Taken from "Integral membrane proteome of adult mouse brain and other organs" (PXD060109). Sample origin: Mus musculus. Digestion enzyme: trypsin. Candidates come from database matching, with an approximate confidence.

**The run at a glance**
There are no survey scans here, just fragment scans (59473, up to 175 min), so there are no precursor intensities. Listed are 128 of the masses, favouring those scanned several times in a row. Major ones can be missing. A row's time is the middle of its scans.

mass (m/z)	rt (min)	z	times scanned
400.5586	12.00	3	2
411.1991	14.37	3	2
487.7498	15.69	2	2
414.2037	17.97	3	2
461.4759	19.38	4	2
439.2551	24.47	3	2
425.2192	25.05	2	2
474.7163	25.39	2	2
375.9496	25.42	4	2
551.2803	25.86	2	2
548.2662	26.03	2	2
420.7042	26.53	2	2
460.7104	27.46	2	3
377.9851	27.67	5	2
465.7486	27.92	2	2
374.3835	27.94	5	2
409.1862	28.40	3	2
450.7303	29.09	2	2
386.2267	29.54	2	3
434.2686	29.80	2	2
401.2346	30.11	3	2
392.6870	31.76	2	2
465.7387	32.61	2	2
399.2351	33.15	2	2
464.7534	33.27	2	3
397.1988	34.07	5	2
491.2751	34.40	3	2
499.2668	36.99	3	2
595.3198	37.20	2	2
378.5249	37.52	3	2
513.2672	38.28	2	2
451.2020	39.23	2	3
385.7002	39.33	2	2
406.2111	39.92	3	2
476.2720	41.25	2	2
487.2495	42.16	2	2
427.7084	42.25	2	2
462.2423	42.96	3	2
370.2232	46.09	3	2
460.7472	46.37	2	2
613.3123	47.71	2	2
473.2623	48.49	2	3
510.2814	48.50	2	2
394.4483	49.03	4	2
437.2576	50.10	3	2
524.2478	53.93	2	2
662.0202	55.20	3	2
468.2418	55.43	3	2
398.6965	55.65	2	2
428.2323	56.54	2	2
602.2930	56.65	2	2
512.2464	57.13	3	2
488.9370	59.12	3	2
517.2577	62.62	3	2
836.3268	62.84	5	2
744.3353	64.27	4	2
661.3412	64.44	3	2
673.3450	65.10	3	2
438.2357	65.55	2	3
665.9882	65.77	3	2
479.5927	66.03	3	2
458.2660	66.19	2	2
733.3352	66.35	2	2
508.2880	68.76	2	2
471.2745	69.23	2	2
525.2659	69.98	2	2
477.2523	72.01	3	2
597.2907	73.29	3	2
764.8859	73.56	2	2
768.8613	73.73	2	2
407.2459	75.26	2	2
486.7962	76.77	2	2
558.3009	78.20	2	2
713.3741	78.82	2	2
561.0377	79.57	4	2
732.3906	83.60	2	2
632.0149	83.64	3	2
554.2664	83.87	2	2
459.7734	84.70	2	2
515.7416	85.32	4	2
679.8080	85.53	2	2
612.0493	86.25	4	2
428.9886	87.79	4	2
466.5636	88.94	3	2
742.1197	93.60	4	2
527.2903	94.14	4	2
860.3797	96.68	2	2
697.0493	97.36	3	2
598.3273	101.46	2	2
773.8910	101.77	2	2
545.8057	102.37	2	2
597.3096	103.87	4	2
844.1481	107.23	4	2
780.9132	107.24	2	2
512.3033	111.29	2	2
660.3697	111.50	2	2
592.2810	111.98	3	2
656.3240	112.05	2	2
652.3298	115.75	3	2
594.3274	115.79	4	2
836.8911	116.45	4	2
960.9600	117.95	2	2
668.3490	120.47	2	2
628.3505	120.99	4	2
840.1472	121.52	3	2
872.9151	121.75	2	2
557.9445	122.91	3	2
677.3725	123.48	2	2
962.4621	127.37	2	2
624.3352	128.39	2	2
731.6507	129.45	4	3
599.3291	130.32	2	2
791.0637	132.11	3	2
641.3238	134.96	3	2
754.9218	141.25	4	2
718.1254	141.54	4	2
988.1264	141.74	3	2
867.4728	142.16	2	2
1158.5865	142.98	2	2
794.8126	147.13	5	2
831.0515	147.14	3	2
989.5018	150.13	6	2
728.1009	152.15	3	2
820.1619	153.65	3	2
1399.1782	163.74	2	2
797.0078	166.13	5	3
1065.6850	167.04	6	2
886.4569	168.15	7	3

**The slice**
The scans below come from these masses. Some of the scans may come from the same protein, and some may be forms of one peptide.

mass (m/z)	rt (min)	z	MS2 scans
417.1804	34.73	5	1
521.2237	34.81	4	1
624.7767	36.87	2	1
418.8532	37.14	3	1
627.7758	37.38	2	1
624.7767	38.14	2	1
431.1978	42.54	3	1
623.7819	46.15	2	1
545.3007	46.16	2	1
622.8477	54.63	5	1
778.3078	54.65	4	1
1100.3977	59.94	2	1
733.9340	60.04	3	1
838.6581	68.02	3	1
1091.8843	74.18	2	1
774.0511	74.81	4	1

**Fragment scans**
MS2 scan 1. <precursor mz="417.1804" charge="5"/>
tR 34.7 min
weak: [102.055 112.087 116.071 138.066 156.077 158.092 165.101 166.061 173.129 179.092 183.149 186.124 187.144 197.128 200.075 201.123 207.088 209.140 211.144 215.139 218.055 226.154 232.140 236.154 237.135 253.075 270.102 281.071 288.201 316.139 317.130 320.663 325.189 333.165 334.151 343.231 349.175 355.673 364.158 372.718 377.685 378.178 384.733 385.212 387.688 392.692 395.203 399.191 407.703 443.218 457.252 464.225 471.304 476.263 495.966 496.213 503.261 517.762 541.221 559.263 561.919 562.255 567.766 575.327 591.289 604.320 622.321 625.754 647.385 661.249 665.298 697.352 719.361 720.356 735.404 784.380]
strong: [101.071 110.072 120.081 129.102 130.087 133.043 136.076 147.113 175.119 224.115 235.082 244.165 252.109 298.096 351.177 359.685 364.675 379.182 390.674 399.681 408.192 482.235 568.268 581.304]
Candidates, best first:
  TC(cam)HPEHFQC(cam)TSGHC(cam)VPK	99%
From: Low-density lipoprotein receptor-related protein 2 (Lrp2, A2ARV4)
Annotation:
* 101.071 = Imm-Q
* 102.055 = Imm-E
* 110.072 = Imm-H
* 120.081 = Imm-F
* 129.102 = y1-H2O+
* 130.087 = y1-NH3+
* 133.043 = Imm-C(cam)
* 147.113 = y1+
* 200.075 = b3++
* 226.154 = y2-H2O+
* 244.165 = y2+
* 320.663 = y5++
* 343.231 = y3+
* 349.175 = y6++
* 392.692 = y7++
* 443.218 = y8++
* 503.261 = y4+
* 561.919 = y14+++
* 562.255 = y14+++ 13C
* 697.352 = y6+
* 784.380 = y7+

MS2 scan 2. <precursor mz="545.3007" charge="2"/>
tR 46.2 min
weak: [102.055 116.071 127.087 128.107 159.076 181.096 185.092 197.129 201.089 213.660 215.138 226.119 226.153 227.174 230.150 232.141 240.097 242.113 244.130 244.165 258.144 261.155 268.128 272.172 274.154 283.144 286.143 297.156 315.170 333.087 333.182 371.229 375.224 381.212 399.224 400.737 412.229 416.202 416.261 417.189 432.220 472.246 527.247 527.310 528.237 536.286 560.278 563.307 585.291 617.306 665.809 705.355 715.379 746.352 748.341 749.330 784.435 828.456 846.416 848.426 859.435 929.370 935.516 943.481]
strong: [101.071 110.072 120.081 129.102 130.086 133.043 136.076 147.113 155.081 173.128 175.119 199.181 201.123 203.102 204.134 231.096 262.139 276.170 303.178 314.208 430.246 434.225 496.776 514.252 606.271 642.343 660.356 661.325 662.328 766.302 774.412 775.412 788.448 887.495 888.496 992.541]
Candidates, best first:
  PGFKPSTLDK	99%
From: Low-density lipoprotein receptor-related protein 2 (Lrp2, A2ARV4)
Annotation:
* 120.081 = Imm-F
* 127.087 = a2+
* 129.102 = y1-H2O+
* 130.086 = y1-NH3+
* 147.113 = y1+
* 155.081 = b2+
* 244.130 = y2-H2O+
* 262.139 = y2+
* 274.154 = a3+
* 375.224 = y3+
* 399.224 = int PSTL
* 412.229 = b4-H2O+
* 430.246 = b4+
* 472.246 = b9++
* 496.776 = y9++
* 514.252 = int PSTLD
* 536.286 = precursor-H2O++
* 563.307 = y5+
* 642.343 = y6-H2O+
* 660.356 = y6+
* 715.379 = b7+
* 788.448 = y7+
* 828.456 = b8+
* 935.516 = y8+
* 943.481 = b9+
* 992.541 = y9+

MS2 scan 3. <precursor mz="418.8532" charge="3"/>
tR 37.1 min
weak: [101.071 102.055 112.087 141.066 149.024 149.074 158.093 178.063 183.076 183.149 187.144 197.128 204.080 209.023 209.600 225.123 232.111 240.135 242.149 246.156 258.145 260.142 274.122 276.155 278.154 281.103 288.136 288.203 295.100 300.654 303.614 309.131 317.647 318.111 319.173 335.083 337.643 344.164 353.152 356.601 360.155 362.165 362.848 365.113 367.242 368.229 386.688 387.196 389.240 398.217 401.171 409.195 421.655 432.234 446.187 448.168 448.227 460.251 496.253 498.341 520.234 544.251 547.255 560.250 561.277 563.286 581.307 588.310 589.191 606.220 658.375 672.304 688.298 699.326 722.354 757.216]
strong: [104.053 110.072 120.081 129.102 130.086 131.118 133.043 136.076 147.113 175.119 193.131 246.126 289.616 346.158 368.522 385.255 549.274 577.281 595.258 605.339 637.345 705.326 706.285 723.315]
Candidates, best first:
  C(triox)GNHHC(cam)IPLR	85%
  another sequence or form	15%
From: Low-density lipoprotein receptor-related protein 2 (Lrp2, A2ARV4)
Annotation:
* 110.072 = Imm-H
* 112.087 = Imm-R-NH3
* 133.043 = Imm-C(cam)
* 158.093 = y1-NH3+
* 175.119 = y1+
* 193.131 = y3++
* 209.023 = b2+
* 288.203 = y2+
* 309.131 = int GNH
* 367.242 = y3-H2O+
* 368.229 = y3-NH3+
* 368.522 = y9+++
* 385.255 = y3+
* 398.217 = y6++
* 446.187 = int GNHH
* 498.341 = y4+
* 658.375 = y5+
* 757.216 = b6+

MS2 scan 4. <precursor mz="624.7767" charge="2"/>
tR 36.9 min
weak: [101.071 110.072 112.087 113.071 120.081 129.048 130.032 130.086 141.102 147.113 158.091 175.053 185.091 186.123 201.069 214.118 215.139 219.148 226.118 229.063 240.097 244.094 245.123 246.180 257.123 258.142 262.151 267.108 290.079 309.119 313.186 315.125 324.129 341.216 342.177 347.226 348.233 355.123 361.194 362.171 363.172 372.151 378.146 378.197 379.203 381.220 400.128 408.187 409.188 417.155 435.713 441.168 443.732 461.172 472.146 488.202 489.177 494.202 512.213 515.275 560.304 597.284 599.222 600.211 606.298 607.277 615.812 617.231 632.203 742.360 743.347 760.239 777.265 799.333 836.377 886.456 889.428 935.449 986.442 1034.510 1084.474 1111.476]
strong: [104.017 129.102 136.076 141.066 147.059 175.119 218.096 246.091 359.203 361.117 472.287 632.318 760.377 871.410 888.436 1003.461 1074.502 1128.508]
Candidates, best first:
  C(pam)ADQQC(cam)IPSR	90%
From: Low-density lipoprotein receptor-related protein 2 (Lrp2, A2ARV4)
Annotation:
* 101.071 = Imm-Q
* 112.087 = Imm-R-NH3
* 147.059 = a1+
* 158.091 = y1-NH3+
* 175.119 = y1+
* 185.091 = int PS
* 218.096 = a2+
* 244.094 = int DQ
* 245.123 = y2-NH3+
* 246.091 = b2+
* 257.123 = int QQ
* 262.151 = y2+
* 342.177 = y3-NH3+
* 359.203 = y3+
* 361.117 = b3+
* 372.151 = int DQQ
* 417.155 = int QQC(cam)
* 435.713 = y7-H2O++
* 472.146 = b4-NH3+
* 472.287 = y4+
* 489.177 = b4+
* 599.222 = b5-H2O+
* 600.211 = b5-NH3+
* 617.231 = b5+
* 632.318 = y5+
* 742.360 = y6-H2O+
* 743.347 = y6-NH3+
* 760.239 = b6-NH3+
* 760.377 = y6+
* 777.265 = b6+
* 871.410 = y7-NH3+
* 888.436 = y7+
* 986.442 = y8-NH3+
* 1003.461 = y8+
* 1074.502 = y9+

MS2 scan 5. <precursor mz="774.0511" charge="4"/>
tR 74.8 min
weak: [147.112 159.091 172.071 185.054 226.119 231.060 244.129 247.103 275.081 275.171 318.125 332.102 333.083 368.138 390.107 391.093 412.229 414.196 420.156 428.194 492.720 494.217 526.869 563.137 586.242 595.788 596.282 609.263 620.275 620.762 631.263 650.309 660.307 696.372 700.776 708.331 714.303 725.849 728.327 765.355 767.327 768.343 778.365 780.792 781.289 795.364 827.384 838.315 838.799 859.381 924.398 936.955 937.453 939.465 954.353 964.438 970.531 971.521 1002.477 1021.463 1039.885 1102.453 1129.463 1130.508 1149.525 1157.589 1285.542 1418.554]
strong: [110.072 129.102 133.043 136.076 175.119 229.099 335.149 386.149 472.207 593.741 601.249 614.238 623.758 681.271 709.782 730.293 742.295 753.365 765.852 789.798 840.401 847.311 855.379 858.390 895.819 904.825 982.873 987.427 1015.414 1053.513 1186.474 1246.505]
Candidates, best first:
  C(pyrocam)IYGHQLC(cam)NGVDDC(cam)GDGSDEKEEHC(cam)R	70%
  another sequence or form	30%
From: Low-density lipoprotein receptor-related protein 2 (Lrp2, A2ARV4), if the peptide is right
Annotation:
* 110.072 = Imm-H
* 133.043 = Imm-C(cam)
* 136.076 = Imm-Y
* 172.071 = int NG
* 175.119 = y1+
* 229.099 = a2+
* 231.060 = int DD
* 275.081 = int C(cam)N
* 318.125 = y2-NH3+
* 332.102 = int C(cam)NG
* 333.083 = int DC(cam)G
* 335.149 = y2+
* 390.107 = int C(cam)GDG
* 391.093 = int DDC(cam)
* 420.156 = b3+
* 428.194 = b7++
* 472.207 = y3+
* 494.217 = y7++
* 526.869 = y13+++
* 586.242 = y9-H2O++
* 593.741 = b10++
* 601.249 = y4+
* 614.238 = b5+
* 623.758 = y10++
* 681.271 = y11++
* 709.782 = y12++
* 714.303 = a6+
* 730.293 = y5+
* 742.295 = b6+
* 780.792 = y13-H2O++
* 781.289 = y13-NH3++
* 789.798 = y13++
* 827.384 = a7+
* 838.315 = b14++
* 838.799 = y14-NH3++
* 847.311 = y14++
* 855.379 = b7+
* 858.390 = y6+
* 895.819 = y15-H2O++
* 904.825 = y15++
* 954.353 = y16++
* 982.873 = y17++
* 987.427 = y7+
* 1015.414 = b8+
* 1039.885 = y18++
* 1102.453 = y8+
* 1129.463 = b9+
* 1186.474 = b10+
* 1246.505 = y10+
* 1285.542 = b11+
* 1418.554 = y12+

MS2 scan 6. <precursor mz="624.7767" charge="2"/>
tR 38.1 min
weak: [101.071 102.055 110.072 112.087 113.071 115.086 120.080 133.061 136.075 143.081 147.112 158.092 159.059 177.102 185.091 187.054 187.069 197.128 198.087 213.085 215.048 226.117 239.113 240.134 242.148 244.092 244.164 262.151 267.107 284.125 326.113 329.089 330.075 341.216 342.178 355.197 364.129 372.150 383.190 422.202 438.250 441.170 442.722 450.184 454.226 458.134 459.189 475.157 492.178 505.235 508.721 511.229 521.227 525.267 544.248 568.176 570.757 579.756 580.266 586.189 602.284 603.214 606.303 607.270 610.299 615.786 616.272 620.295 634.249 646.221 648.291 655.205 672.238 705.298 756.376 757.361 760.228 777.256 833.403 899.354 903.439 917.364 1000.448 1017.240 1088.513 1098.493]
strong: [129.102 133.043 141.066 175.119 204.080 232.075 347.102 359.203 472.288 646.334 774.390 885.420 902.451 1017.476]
Same precursor as scan 4. A modification may sit on another residue here, which would move the fragments between the two sites. The peaks in common include that scan's y1+, y2+, y3+ and y4+.
Candidates, best first:
  C(cam)ADQQC(pam)IPSR	90%
From: Low-density lipoprotein receptor-related protein 2 (Lrp2, A2ARV4)
Annotation:
* 101.071 = Imm-Q
* 112.087 = Imm-R-NH3
* 133.043 = a1+
* 158.092 = y1-NH3+
* 175.119 = y1+
* 185.091 = int PS
* 187.069 = int AD
* 204.080 = a2+
* 232.075 = b2+
* 244.092 = int DQ
* 262.151 = y2+
* 329.089 = b3-H2O+
* 342.178 = y3-NH3+
* 347.102 = b3+
* 359.203 = y3+
* 372.150 = int DQQ
* 442.722 = y7-H2O++
* 458.134 = b4-NH3+
* 472.288 = y4+
* 475.157 = b4+
* 586.189 = b5-NH3+
* 603.214 = b5+
* 646.334 = y5+
* 756.376 = y6-H2O+
* 757.361 = y6-NH3+
* 774.390 = y6+
* 885.420 = y7-NH3+
* 902.451 = y7+
* 1000.448 = y8-NH3+
* 1017.476 = y8+
* 1088.513 = y9+

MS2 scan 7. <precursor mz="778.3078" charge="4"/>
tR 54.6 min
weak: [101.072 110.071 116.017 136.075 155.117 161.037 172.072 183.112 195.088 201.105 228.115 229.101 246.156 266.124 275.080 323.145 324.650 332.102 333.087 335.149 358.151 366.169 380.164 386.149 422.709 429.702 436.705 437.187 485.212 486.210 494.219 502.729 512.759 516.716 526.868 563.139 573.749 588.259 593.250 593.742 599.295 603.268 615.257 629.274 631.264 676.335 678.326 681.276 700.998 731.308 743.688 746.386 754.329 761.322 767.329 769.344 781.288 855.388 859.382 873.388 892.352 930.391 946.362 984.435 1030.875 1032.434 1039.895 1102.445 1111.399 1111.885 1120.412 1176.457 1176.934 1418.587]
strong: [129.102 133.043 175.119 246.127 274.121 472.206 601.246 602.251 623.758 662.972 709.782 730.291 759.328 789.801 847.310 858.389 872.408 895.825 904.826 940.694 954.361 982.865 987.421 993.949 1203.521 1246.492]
Candidates, best first:
  C(cam)IYGHQLC(cam)NGVDDC(cam)GDGSDEKEEHC(cam)R	99%
From: Low-density lipoprotein receptor-related protein 2 (Lrp2, A2ARV4)
Annotation:
* 101.072 = Imm-Q
* 110.071 = Imm-H
* 133.043 = a1+
* 136.075 = Imm-Y
* 172.072 = int NG
* 175.119 = y1+
* 195.088 = int GH
* 246.127 = a2+
* 266.124 = int HQ
* 274.121 = b2+
* 275.080 = int C(cam)N
* 323.145 = int GHQ
* 332.102 = int C(cam)NG
* 333.087 = int DC(cam)G
* 335.149 = y2+
* 358.151 = int YGH
* 380.164 = b6++
* 429.702 = y6++
* 436.705 = b7++
* 437.187 = b3+
* 472.206 = y3+
* 485.212 = y7-H2O++
* 486.210 = int YGHQ
* 494.219 = y7++
* 516.716 = b8++
* 526.868 = y13+++
* 573.749 = b9++
* 593.250 = b10-H2O++
* 593.742 = b10-NH3++
* 601.246 = y4+
* 602.251 = b10++
* 603.268 = a5+
* 615.257 = y10-NH3++
* 623.758 = y10++
* 631.264 = b5+
* 681.276 = y11++
* 709.782 = y12++
* 730.291 = y5+
* 759.328 = b6+
* 781.288 = y13-NH3++
* 789.801 = y13++
* 847.310 = y14++
* 855.388 = b7-NH3+
* 858.389 = y6+
* 872.408 = b7+
* 895.825 = y15-H2O++
* 904.826 = y15++
* 946.362 = y24+++
* 954.361 = y16++
* 982.865 = y17++
* 987.421 = y7+
* 1030.875 = y18-H2O++
* 1032.434 = b8+
* 1039.895 = y18++
* 1102.445 = y8+
* 1111.399 = y19-NH3++
* 1176.457 = y20++
* 1203.521 = b10+
* 1246.492 = y10+
* 1418.587 = y12+

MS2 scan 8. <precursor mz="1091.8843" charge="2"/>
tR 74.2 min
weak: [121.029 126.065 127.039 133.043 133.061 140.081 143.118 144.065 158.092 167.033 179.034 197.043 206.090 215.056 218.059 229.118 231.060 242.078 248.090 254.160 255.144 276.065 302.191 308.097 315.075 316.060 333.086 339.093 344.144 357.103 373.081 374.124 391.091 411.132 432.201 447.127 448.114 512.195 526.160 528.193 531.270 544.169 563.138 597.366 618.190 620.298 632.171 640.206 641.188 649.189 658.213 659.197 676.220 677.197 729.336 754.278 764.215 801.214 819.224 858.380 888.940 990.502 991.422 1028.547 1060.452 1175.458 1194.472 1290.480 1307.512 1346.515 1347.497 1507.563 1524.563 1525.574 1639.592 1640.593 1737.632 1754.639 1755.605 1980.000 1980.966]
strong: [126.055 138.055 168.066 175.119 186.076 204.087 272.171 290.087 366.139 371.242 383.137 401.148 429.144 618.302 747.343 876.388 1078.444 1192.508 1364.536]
Candidates, best first:
  C(pyrocam)DGIDDC(cam)GDNSDEESC(cam)VPR	70%
  another sequence or form	30%
From: Low-density lipoprotein receptor-related protein 2 (Lrp2, A2ARV4), if the peptide is right
Annotation:
* 133.043 = Imm-C(cam)
* 158.092 = y1-NH3+
* 175.119 = y1+
* 254.160 = y2-H2O+
* 255.144 = y2-NH3+
* 272.171 = y2+
* 316.060 = b3+
* 333.086 = int DC(cam)G
* 344.144 = int IDD
* 371.242 = y3+
* 391.091 = int DDC(cam)
* 401.148 = a4+
* 411.132 = b4-H2O+
* 429.144 = b4+
* 447.127 = int C(cam)GDN
* 448.114 = int DDC(cam)G
* 526.160 = b5-H2O+
* 531.270 = y4+
* 544.169 = b5+
* 618.302 = y5+
* 641.188 = b6-H2O+
* 659.197 = b6+
* 729.336 = y6-H2O+
* 747.343 = y6+
* 754.278 = y13-NH3++
* 801.214 = b7-H2O+
* 819.224 = b7+
* 858.380 = y7-H2O+
* 876.388 = y7+
* 991.422 = y8+
* 1078.444 = y9+
* 1175.458 = y10-NH3+
* 1290.480 = y11-NH3+
* 1307.512 = y11+
* 1346.515 = y12-H2O+
* 1347.497 = y12-NH3+
* 1364.536 = y12+
* 1524.563 = y13+
* 1525.574 = y13+ 13C
* 1639.592 = y14+
* 1640.593 = y14+ 13C

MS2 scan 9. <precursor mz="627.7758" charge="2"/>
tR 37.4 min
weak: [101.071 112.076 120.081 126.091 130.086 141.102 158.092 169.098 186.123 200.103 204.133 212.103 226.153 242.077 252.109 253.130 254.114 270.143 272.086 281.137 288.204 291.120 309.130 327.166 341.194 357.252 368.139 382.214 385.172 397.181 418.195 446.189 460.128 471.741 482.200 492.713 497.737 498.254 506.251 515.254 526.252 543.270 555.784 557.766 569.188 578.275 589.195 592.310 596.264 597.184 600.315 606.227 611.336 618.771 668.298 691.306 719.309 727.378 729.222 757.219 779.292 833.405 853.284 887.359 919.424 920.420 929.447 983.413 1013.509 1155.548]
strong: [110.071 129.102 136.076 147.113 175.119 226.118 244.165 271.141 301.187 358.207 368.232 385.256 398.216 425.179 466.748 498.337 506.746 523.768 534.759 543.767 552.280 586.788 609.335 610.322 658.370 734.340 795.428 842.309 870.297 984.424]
The same neutral mass as scan 3, at another charge and at about the same time. Shared peaks include scan 3's b6+, y1+, y2+, y3+, y4+, y5+ and y6++.
Candidates, best first:
  C(triox)GNHHC(cam)IPLR	90%
From: Low-density lipoprotein receptor-related protein 2 (Lrp2, A2ARV4)
Annotation:
* 110.071 = Imm-H
* 158.092 = y1-NH3+
* 175.119 = y1+
* 252.109 = int NH
* 288.204 = y2+
* 309.130 = int GNH
* 368.232 = y3-NH3+
* 385.256 = y3+
* 398.216 = y6++
* 446.189 = int GNHH
* 460.128 = b4+
* 466.748 = y7++
* 498.337 = y4+
* 515.254 = y8-NH3++
* 523.768 = y8++
* 543.767 = y9-NH3++
* 552.280 = y9++
* 569.188 = a5+
* 597.184 = b5+
* 618.771 = precursor-H2O++
* 658.370 = y5+
* 729.222 = a6+
* 757.219 = b6+
* 795.428 = y6+
* 870.297 = b7+

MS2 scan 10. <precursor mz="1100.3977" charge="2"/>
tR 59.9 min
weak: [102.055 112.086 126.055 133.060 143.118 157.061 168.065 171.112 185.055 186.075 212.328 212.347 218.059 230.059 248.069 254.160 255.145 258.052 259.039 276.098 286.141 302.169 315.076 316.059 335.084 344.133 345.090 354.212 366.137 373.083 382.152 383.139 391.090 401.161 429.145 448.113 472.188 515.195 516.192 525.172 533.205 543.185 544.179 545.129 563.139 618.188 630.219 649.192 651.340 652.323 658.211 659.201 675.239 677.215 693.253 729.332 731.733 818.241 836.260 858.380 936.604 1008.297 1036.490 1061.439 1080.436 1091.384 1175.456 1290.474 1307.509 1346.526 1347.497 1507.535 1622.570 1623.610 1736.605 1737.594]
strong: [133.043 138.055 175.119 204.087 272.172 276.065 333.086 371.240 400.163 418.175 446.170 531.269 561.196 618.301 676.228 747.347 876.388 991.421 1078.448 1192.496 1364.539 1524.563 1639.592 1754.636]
Candidates, best first:
  C(cam)DGIDDC(cam)GDNSDEESC(cam)VPR	99%
From: Low-density lipoprotein receptor-related protein 2 (Lrp2, A2ARV4)
Annotation:
* 102.055 = Imm-E
* 112.086 = Imm-R-NH3
* 133.043 = a1+
* 143.118 = int GI-CO
* 171.112 = int GI
* 175.119 = y1+
* 218.059 = int C(cam)G
* 248.069 = a2+
* 254.160 = y2-H2O+
* 255.145 = y2-NH3+
* 258.052 = b2-H2O+
* 272.172 = y2+
* 276.065 = b2+
* 286.141 = int DGI
* 315.076 = b3-H2O+
* 333.086 = b3+
* 354.212 = y3-NH3+
* 371.240 = y3+
* 391.090 = int DDC(cam)
* 418.175 = a4+
* 446.170 = b4+
* 448.113 = int DDC(cam)G
* 531.269 = y4+
* 533.205 = a5+
* 543.185 = b5-H2O+
* 561.196 = b5+
* 618.301 = y5+
* 658.211 = b6-H2O+
* 676.228 = b6+
* 729.332 = y6-H2O+
* 747.347 = y6+
* 818.241 = b7-H2O+
* 836.260 = b7+
* 858.380 = y7-H2O+
* 876.388 = y7+
* 991.421 = y8+
* 1008.297 = b9+
* 1078.448 = y9+
* 1091.384 = precursor-H2O++
* 1175.456 = y10-NH3+
* 1192.496 = y10+
* 1290.474 = y11-NH3+
* 1307.509 = y11+
* 1346.526 = y12-H2O+
* 1347.497 = y12-NH3+
* 1364.539 = y12+
* 1507.535 = y13-NH3+
* 1524.563 = y13+
* 1622.570 = y14-NH3+
* 1639.592 = y14+
* 1736.605 = y15-H2O+
* 1737.594 = y15-NH3+
* 1754.636 = y15+

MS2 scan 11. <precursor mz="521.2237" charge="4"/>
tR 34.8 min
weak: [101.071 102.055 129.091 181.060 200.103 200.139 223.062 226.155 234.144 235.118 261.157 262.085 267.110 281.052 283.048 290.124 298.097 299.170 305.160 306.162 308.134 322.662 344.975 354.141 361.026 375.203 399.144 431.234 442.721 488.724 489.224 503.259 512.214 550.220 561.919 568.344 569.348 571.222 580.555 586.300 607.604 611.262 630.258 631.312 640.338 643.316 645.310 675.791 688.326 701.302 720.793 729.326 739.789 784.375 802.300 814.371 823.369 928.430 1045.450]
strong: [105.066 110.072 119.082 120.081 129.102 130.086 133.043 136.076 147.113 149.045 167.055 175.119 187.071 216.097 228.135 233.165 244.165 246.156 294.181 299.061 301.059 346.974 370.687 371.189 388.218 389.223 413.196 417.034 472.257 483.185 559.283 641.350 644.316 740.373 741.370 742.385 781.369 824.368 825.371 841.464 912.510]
The same neutral mass as scan 1, in a different charge state and at about the same time. The peaks in common include scan 1's y1+, y2+, y4+, y7+ and y14+++.
Candidates, best first:
  TC(cam)HPEHFQC(cam)TSGHC(cam)VPK	99%
From: Low-density lipoprotein receptor-related protein 2 (Lrp2, A2ARV4)
Annotation:
* 101.071 = Imm-Q
* 102.055 = Imm-E
* 110.072 = Imm-H
* 120.081 = Imm-F
* 129.102 = y1-H2O+
* 130.086 = y1-NH3+
* 133.043 = Imm-C(cam)
* 147.113 = y1+
* 226.155 = y2-H2O+
* 244.165 = y2+
* 262.085 = b2+
* 399.144 = b3+
* 503.259 = y4+
* 561.919 = y14+++
* 580.555 = b14+++
* 607.604 = y15+++
* 729.326 = y12++
* 784.375 = y7+
* 1045.450 = y9+

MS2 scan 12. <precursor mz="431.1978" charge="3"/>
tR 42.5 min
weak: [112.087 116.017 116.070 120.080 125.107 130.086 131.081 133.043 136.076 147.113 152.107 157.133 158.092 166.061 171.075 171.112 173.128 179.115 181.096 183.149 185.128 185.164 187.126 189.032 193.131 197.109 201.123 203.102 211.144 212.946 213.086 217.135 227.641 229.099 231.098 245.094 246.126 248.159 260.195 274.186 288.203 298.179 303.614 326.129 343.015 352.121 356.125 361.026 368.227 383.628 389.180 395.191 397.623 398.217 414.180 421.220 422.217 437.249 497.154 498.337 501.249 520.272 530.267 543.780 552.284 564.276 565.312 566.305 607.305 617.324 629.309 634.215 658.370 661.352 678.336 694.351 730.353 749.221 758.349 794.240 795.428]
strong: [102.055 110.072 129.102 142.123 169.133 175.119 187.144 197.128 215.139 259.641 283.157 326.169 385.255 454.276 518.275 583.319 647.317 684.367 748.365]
Candidates, best first:
  (fo)-C(cam)GNHHC(cam)IPLR	40%
  another sequence or form	60%
From: Low-density lipoprotein receptor-related protein 2 (Lrp2, A2ARV4), if the peptide is right
Annotation:
* 110.072 = Imm-H
* 112.087 = Imm-R-NH3
* 133.043 = Imm-C(cam)
* 158.092 = y1-NH3+
* 175.119 = y1+
* 189.032 = b1+
* 193.131 = y3++
* 288.203 = y2+
* 368.227 = y3-NH3+
* 385.255 = y3+
* 397.623 = b6++
* 398.217 = y6++
* 497.154 = b4+
* 498.337 = y4+
* 552.284 = y9++
* 634.215 = b5+
* 658.370 = y5+
* 794.240 = b6+
* 795.428 = y6+

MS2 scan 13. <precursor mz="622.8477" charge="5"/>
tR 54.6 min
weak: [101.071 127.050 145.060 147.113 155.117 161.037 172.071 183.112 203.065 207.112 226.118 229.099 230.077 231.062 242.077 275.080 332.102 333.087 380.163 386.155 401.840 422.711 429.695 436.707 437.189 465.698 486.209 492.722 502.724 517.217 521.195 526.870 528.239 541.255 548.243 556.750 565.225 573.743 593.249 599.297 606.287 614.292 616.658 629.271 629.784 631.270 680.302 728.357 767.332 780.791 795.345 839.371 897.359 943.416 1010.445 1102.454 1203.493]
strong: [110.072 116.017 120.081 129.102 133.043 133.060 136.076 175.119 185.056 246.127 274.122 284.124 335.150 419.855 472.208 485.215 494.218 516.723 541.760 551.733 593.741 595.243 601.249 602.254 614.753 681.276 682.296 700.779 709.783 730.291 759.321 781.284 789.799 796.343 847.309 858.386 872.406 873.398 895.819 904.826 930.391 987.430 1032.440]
The same neutral mass as scan 7, at another charge and at about the same time. Recurring here: scan 7's y7++, y8+, y11++, y12++, y13++, y13+++, y14++ and y15++.
Candidates, best first:
  C(cam)IYGHQLC(cam)NGVDDC(cam)GDGSDEKEEHC(cam)R	99%
From: Low-density lipoprotein receptor-related protein 2 (Lrp2, A2ARV4)
Annotation:
* 101.071 = Imm-Q
* 110.072 = Imm-H
* 127.050 = int GS-H2O
* 133.043 = a1+
* 136.076 = Imm-Y
* 145.060 = int GS
* 172.071 = int NG
* 175.119 = y1+
* 185.056 = int SD-H2O
* 203.065 = int SD
* 230.077 = int GDG
* 231.062 = int DD
* 246.127 = a2+
* 274.122 = b2+
* 275.080 = int C(cam)N
* 332.102 = int C(cam)NG
* 333.087 = int DC(cam)G
* 335.150 = y2+
* 380.163 = b6++
* 429.695 = y6++
* 436.707 = b7++
* 437.189 = b3+
* 472.208 = y3+
* 485.215 = y7-H2O++
* 486.209 = int YGHQ
* 494.218 = y7++
* 516.723 = b8++
* 526.870 = y13+++
* 551.733 = y8++
* 565.225 = b9-NH3++
* 573.743 = b9++
* 593.249 = b10-H2O++
* 593.741 = b10-NH3++
* 595.243 = y9++
* 601.249 = y4+
* 602.254 = b10++
* 614.753 = y10-H2O++
* 631.270 = b5+
* 681.276 = y11++
* 709.783 = y12++
* 730.291 = y5+
* 759.321 = b6+
* 780.791 = y13-H2O++
* 781.284 = y13-NH3++
* 789.799 = y13++
* 847.309 = y14++
* 858.386 = y6+
* 872.406 = b7+
* 895.819 = y15-H2O++
* 904.826 = y15++
* 987.430 = y7+
* 1032.440 = b8+
* 1102.454 = y8+
* 1203.493 = b10+

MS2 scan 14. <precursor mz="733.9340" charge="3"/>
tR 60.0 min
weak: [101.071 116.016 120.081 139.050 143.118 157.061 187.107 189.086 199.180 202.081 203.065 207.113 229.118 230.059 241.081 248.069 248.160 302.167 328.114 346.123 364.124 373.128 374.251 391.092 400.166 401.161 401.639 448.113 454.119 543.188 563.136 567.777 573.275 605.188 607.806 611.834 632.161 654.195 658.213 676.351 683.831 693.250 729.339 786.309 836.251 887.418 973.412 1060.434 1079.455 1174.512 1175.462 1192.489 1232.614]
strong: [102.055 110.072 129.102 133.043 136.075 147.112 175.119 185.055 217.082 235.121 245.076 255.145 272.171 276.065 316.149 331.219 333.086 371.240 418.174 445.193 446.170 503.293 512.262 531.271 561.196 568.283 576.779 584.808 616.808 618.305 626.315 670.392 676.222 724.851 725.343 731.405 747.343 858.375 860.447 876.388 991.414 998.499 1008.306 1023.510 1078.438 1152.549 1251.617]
The same neutral mass as scan 10, at another charge and at about the same time. Shared peaks include scan 10's y3+, y4+, y5+, y6+, y7+, y8+, y9+ and y10+.
Candidates, best first:
  C(cam)DGIDDC(cam)GDNSDEESC(cam)VPR	99%
From: Low-density lipoprotein receptor-related protein 2 (Lrp2, A2ARV4)
Annotation:
* 102.055 = Imm-E
* 133.043 = a1+
* 175.119 = y1+
* 185.055 = int SD-H2O
* 202.081 = int NS
* 203.065 = int SD
* 229.118 = int ID
* 245.076 = int DE
* 248.069 = a2+
* 255.145 = y2-NH3+
* 272.171 = y2+
* 276.065 = b2+
* 328.114 = int EES-H2O
* 333.086 = b3+
* 346.123 = int EES
* 371.240 = y3+
* 391.092 = int DDC(cam)
* 418.174 = a4+
* 446.170 = b4+
* 448.113 = int DDC(cam)G
* 531.271 = y4+
* 543.188 = b5-H2O+
* 561.196 = b5+
* 618.305 = y5+
* 658.213 = b6-H2O+
* 676.222 = b6+
* 729.339 = y6-H2O+
* 747.343 = y6+
* 836.251 = b7+
* 858.375 = y7-H2O+
* 876.388 = y7+
* 973.412 = y8-H2O+
* 991.414 = y8+
* 1008.306 = b9+
* 1060.434 = y9-H2O+
* 1078.438 = y9+
* 1175.462 = y10-NH3+
* 1192.489 = y10+
Probably mixed in: TDVEYELDEKAR (2+), giving b2+ 217.082, b3+ 316.149, y3+ 374.251, b4+ 445.193, y4+ 503.293, y6+ 731.405, y7+ 860.447, y8+ 1023.510, y9+ 1152.549, y10+ 1251.617

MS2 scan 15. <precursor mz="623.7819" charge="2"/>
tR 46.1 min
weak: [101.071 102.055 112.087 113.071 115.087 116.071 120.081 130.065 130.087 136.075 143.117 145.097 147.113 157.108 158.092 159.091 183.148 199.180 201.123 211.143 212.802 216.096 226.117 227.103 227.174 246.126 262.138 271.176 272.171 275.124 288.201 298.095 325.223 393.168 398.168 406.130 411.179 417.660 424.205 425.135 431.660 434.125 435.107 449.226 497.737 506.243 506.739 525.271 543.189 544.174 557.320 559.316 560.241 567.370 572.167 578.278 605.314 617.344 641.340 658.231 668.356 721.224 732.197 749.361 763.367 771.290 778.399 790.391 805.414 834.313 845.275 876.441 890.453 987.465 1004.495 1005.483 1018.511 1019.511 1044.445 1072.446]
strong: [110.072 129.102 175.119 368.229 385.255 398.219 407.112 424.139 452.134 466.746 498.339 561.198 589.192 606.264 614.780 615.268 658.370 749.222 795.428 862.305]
Compared with scan 9, the neutral mass is about 7.99 Da lighter. The peaks in common include scan 9's y1+, y2+, y3+, y4+, y5+, y6+, y6++ and y7++. Shifted by that mass: scan 9's b4+ to 452.134, b5+ to 589.192, b6+ to 749.222, b7+ to 862.305.
Candidates, best first:
  C(cam)GN(-nh3)HHC(cam)IPLR	75%
  another sequence or form	25%
From: Low-density lipoprotein receptor-related protein 2 (Lrp2, A2ARV4), if the peptide is right
Annotation:
* 110.072 = Imm-H
* 112.087 = Imm-R-NH3
* 157.108 = y1-H2O+
* 158.092 = y1-NH3+
* 175.119 = y1+
* 183.148 = int IP-CO
* 211.143 = int IP
* 271.176 = y2-NH3+
* 275.124 = int HH
* 288.201 = y2+
* 298.095 = int HC(cam)
* 368.229 = y3-NH3+
* 385.255 = y3+
* 398.219 = y6++
* 411.179 = int HC(cam)I
* 424.139 = a4+
* 431.660 = b7++
* 434.125 = b4-H2O+
* 435.107 = b4-NH3+
* 452.134 = b4+
* 466.746 = y7++
* 498.339 = y4+
* 506.739 = y8-NH3++
* 561.198 = a5+
* 572.167 = b5-NH3+
* 589.192 = b5+
* 614.780 = precursor-H2O++
* 615.268 = precursor-NH3++
* 641.340 = y5-NH3+
* 658.370 = y5+
* 721.224 = a6+
* 732.197 = b6-NH3+
* 749.222 = b6+
* 778.399 = y6-NH3+
* 795.428 = y6+
* 834.313 = a7+
* 845.275 = b7-NH3+
* 862.305 = b7+
* 1044.445 = a9+
* 1072.446 = b9+

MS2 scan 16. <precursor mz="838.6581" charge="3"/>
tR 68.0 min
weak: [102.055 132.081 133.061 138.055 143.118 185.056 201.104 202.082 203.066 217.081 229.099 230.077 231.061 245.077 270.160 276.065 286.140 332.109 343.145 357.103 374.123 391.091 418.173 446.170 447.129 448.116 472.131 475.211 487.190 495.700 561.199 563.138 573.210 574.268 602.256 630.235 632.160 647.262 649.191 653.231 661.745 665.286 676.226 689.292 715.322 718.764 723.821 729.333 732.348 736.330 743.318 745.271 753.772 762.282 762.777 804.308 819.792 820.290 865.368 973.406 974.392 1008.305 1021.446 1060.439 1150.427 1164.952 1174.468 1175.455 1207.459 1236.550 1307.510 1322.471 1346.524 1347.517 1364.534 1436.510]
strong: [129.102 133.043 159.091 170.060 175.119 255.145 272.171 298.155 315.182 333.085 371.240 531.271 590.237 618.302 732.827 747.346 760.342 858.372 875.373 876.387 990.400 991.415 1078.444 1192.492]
Relative to scan 10, this peptide measures about 314.17 Da heavier. Shared peaks include that scan's y5+, y6+, y7+, y8+, y9+, y10+, y11+ and y12+. Moved by the same mass: that scan's b2+ to 590.237 (b4+ here), b3+ to 647.262 (b5+ here), b4+ to 760.342 (b6+ here), b5+ to 875.373 (b7+ here), b6+ to 990.400 (b8+ here).
Candidates, best first:
  WKC(cam)DGIDDC(cam)GDNSDEESC(cam)VPR	99%
From: Low-density lipoprotein receptor-related protein 2 (Lrp2, A2ARV4)
Annotation:
* 102.055 = Imm-E
* 133.043 = Imm-C(cam)
* 159.091 = Imm-W
* 175.119 = y1+
* 185.056 = int SD-H2O
* 202.082 = int NS
* 203.066 = int SD
* 217.081 = int ES
* 230.077 = int DN
* 231.061 = int DD
* 245.077 = int DE
* 255.145 = y2-NH3+
* 272.171 = y2+
* 276.065 = int C(cam)D
* 286.140 = int DGI
* 298.155 = b2-NH3+
* 315.182 = b2+
* 332.109 = int SDE
* 333.085 = int C(cam)DG
* 371.240 = y3+
* 391.091 = int DDC(cam)
* 446.170 = int C(cam)DGI
* 447.129 = int C(cam)GDN
* 448.116 = int DDC(cam)G
* 475.211 = b3+
* 487.190 = b8-NH3++
* 495.700 = b8++
* 531.271 = y4+
* 573.210 = b4-NH3+
* 590.237 = b4+
* 618.302 = y5+
* 630.235 = b5-NH3+
* 647.262 = b5+
* 653.231 = b11-NH3++
* 661.745 = b11++
* 718.764 = b12++
* 729.333 = y6-H2O+
* 732.348 = a6+
* 743.318 = b6-NH3+
* 747.346 = y6+
* 753.772 = b13-NH3++
* 760.342 = b6+
* 762.282 = b13++
* 762.777 = y13++
* 819.792 = b14++
* 820.290 = y14++
* 858.372 = y7-H2O+
* 875.373 = b7+
* 876.387 = y7+
* 973.406 = y8-H2O+
* 974.392 = y8-NH3+
* 990.400 = b8+
* 991.415 = y8+
* 1060.439 = y9-H2O+
* 1078.444 = y9+
* 1150.427 = b9+
* 1174.468 = y10-H2O+
* 1175.455 = y10-NH3+
* 1192.492 = y10+
* 1207.459 = b10+
* 1307.510 = y11+
* 1322.471 = b11+
* 1346.524 = y12-H2O+
* 1347.517 = y12-NH3+
* 1364.534 = y12+
* 1436.510 = b12+

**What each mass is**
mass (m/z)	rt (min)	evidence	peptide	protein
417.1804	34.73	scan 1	TC(cam)HPEHFQC(cam)TSGHC(cam)VPK	Lrp2
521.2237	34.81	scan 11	TC(cam)HPEHFQC(cam)TSGHC(cam)VPK	Lrp2
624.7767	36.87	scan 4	C(pam)ADQQC(cam)IPSR	Lrp2
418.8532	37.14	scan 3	C(triox)GNHHC(cam)IPLR	Lrp2
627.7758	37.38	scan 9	C(triox)GNHHC(cam)IPLR	Lrp2
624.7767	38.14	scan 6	C(cam)ADQQC(pam)IPSR	Lrp2
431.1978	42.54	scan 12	(fo)-C(cam)GNHHC(cam)IPLR (only a guess)	Lrp2, if the peptide is right
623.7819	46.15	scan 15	C(cam)GN(-nh3)HHC(cam)IPLR (uncertain)	Lrp2, if the peptide is right
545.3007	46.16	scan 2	PGFKPSTLDK	Lrp2
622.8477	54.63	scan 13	C(cam)IYGHQLC(cam)NGVDDC(cam)GDGSDEKEEHC(cam)R	Lrp2
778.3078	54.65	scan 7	C(cam)IYGHQLC(cam)NGVDDC(cam)GDGSDEKEEHC(cam)R	Lrp2
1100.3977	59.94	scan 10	C(cam)DGIDDC(cam)GDNSDEESC(cam)VPR	Lrp2
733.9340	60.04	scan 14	C(cam)DGIDDC(cam)GDNSDEESC(cam)VPR	Lrp2
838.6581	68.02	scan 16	WKC(cam)DGIDDC(cam)GDNSDEESC(cam)VPR	Lrp2
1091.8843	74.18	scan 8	C(pyrocam)DGIDDC(cam)GDNSDEESC(cam)VPR (uncertain)	Lrp2, if the peptide is right
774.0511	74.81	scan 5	C(pyrocam)IYGHQLC(cam)NGVDDC(cam)GDGSDEKEEHC(cam)R (uncertain)	Lrp2, if the peptide is right

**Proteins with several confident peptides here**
- Scans 1, 2, 3, 4, 6, 7, 9, 10, 11, 13, 14 and 16: 7 peptides of Low-density lipoprotein receptor-related protein 2 (Lrp2, A2ARV4). These scans cover residues 3729-3759, 3768-3777, 3799-3815, 3898-3923 and 3995-4004 of its 4660 residues. Scans 5, 8, 12 and 15 may belong here too.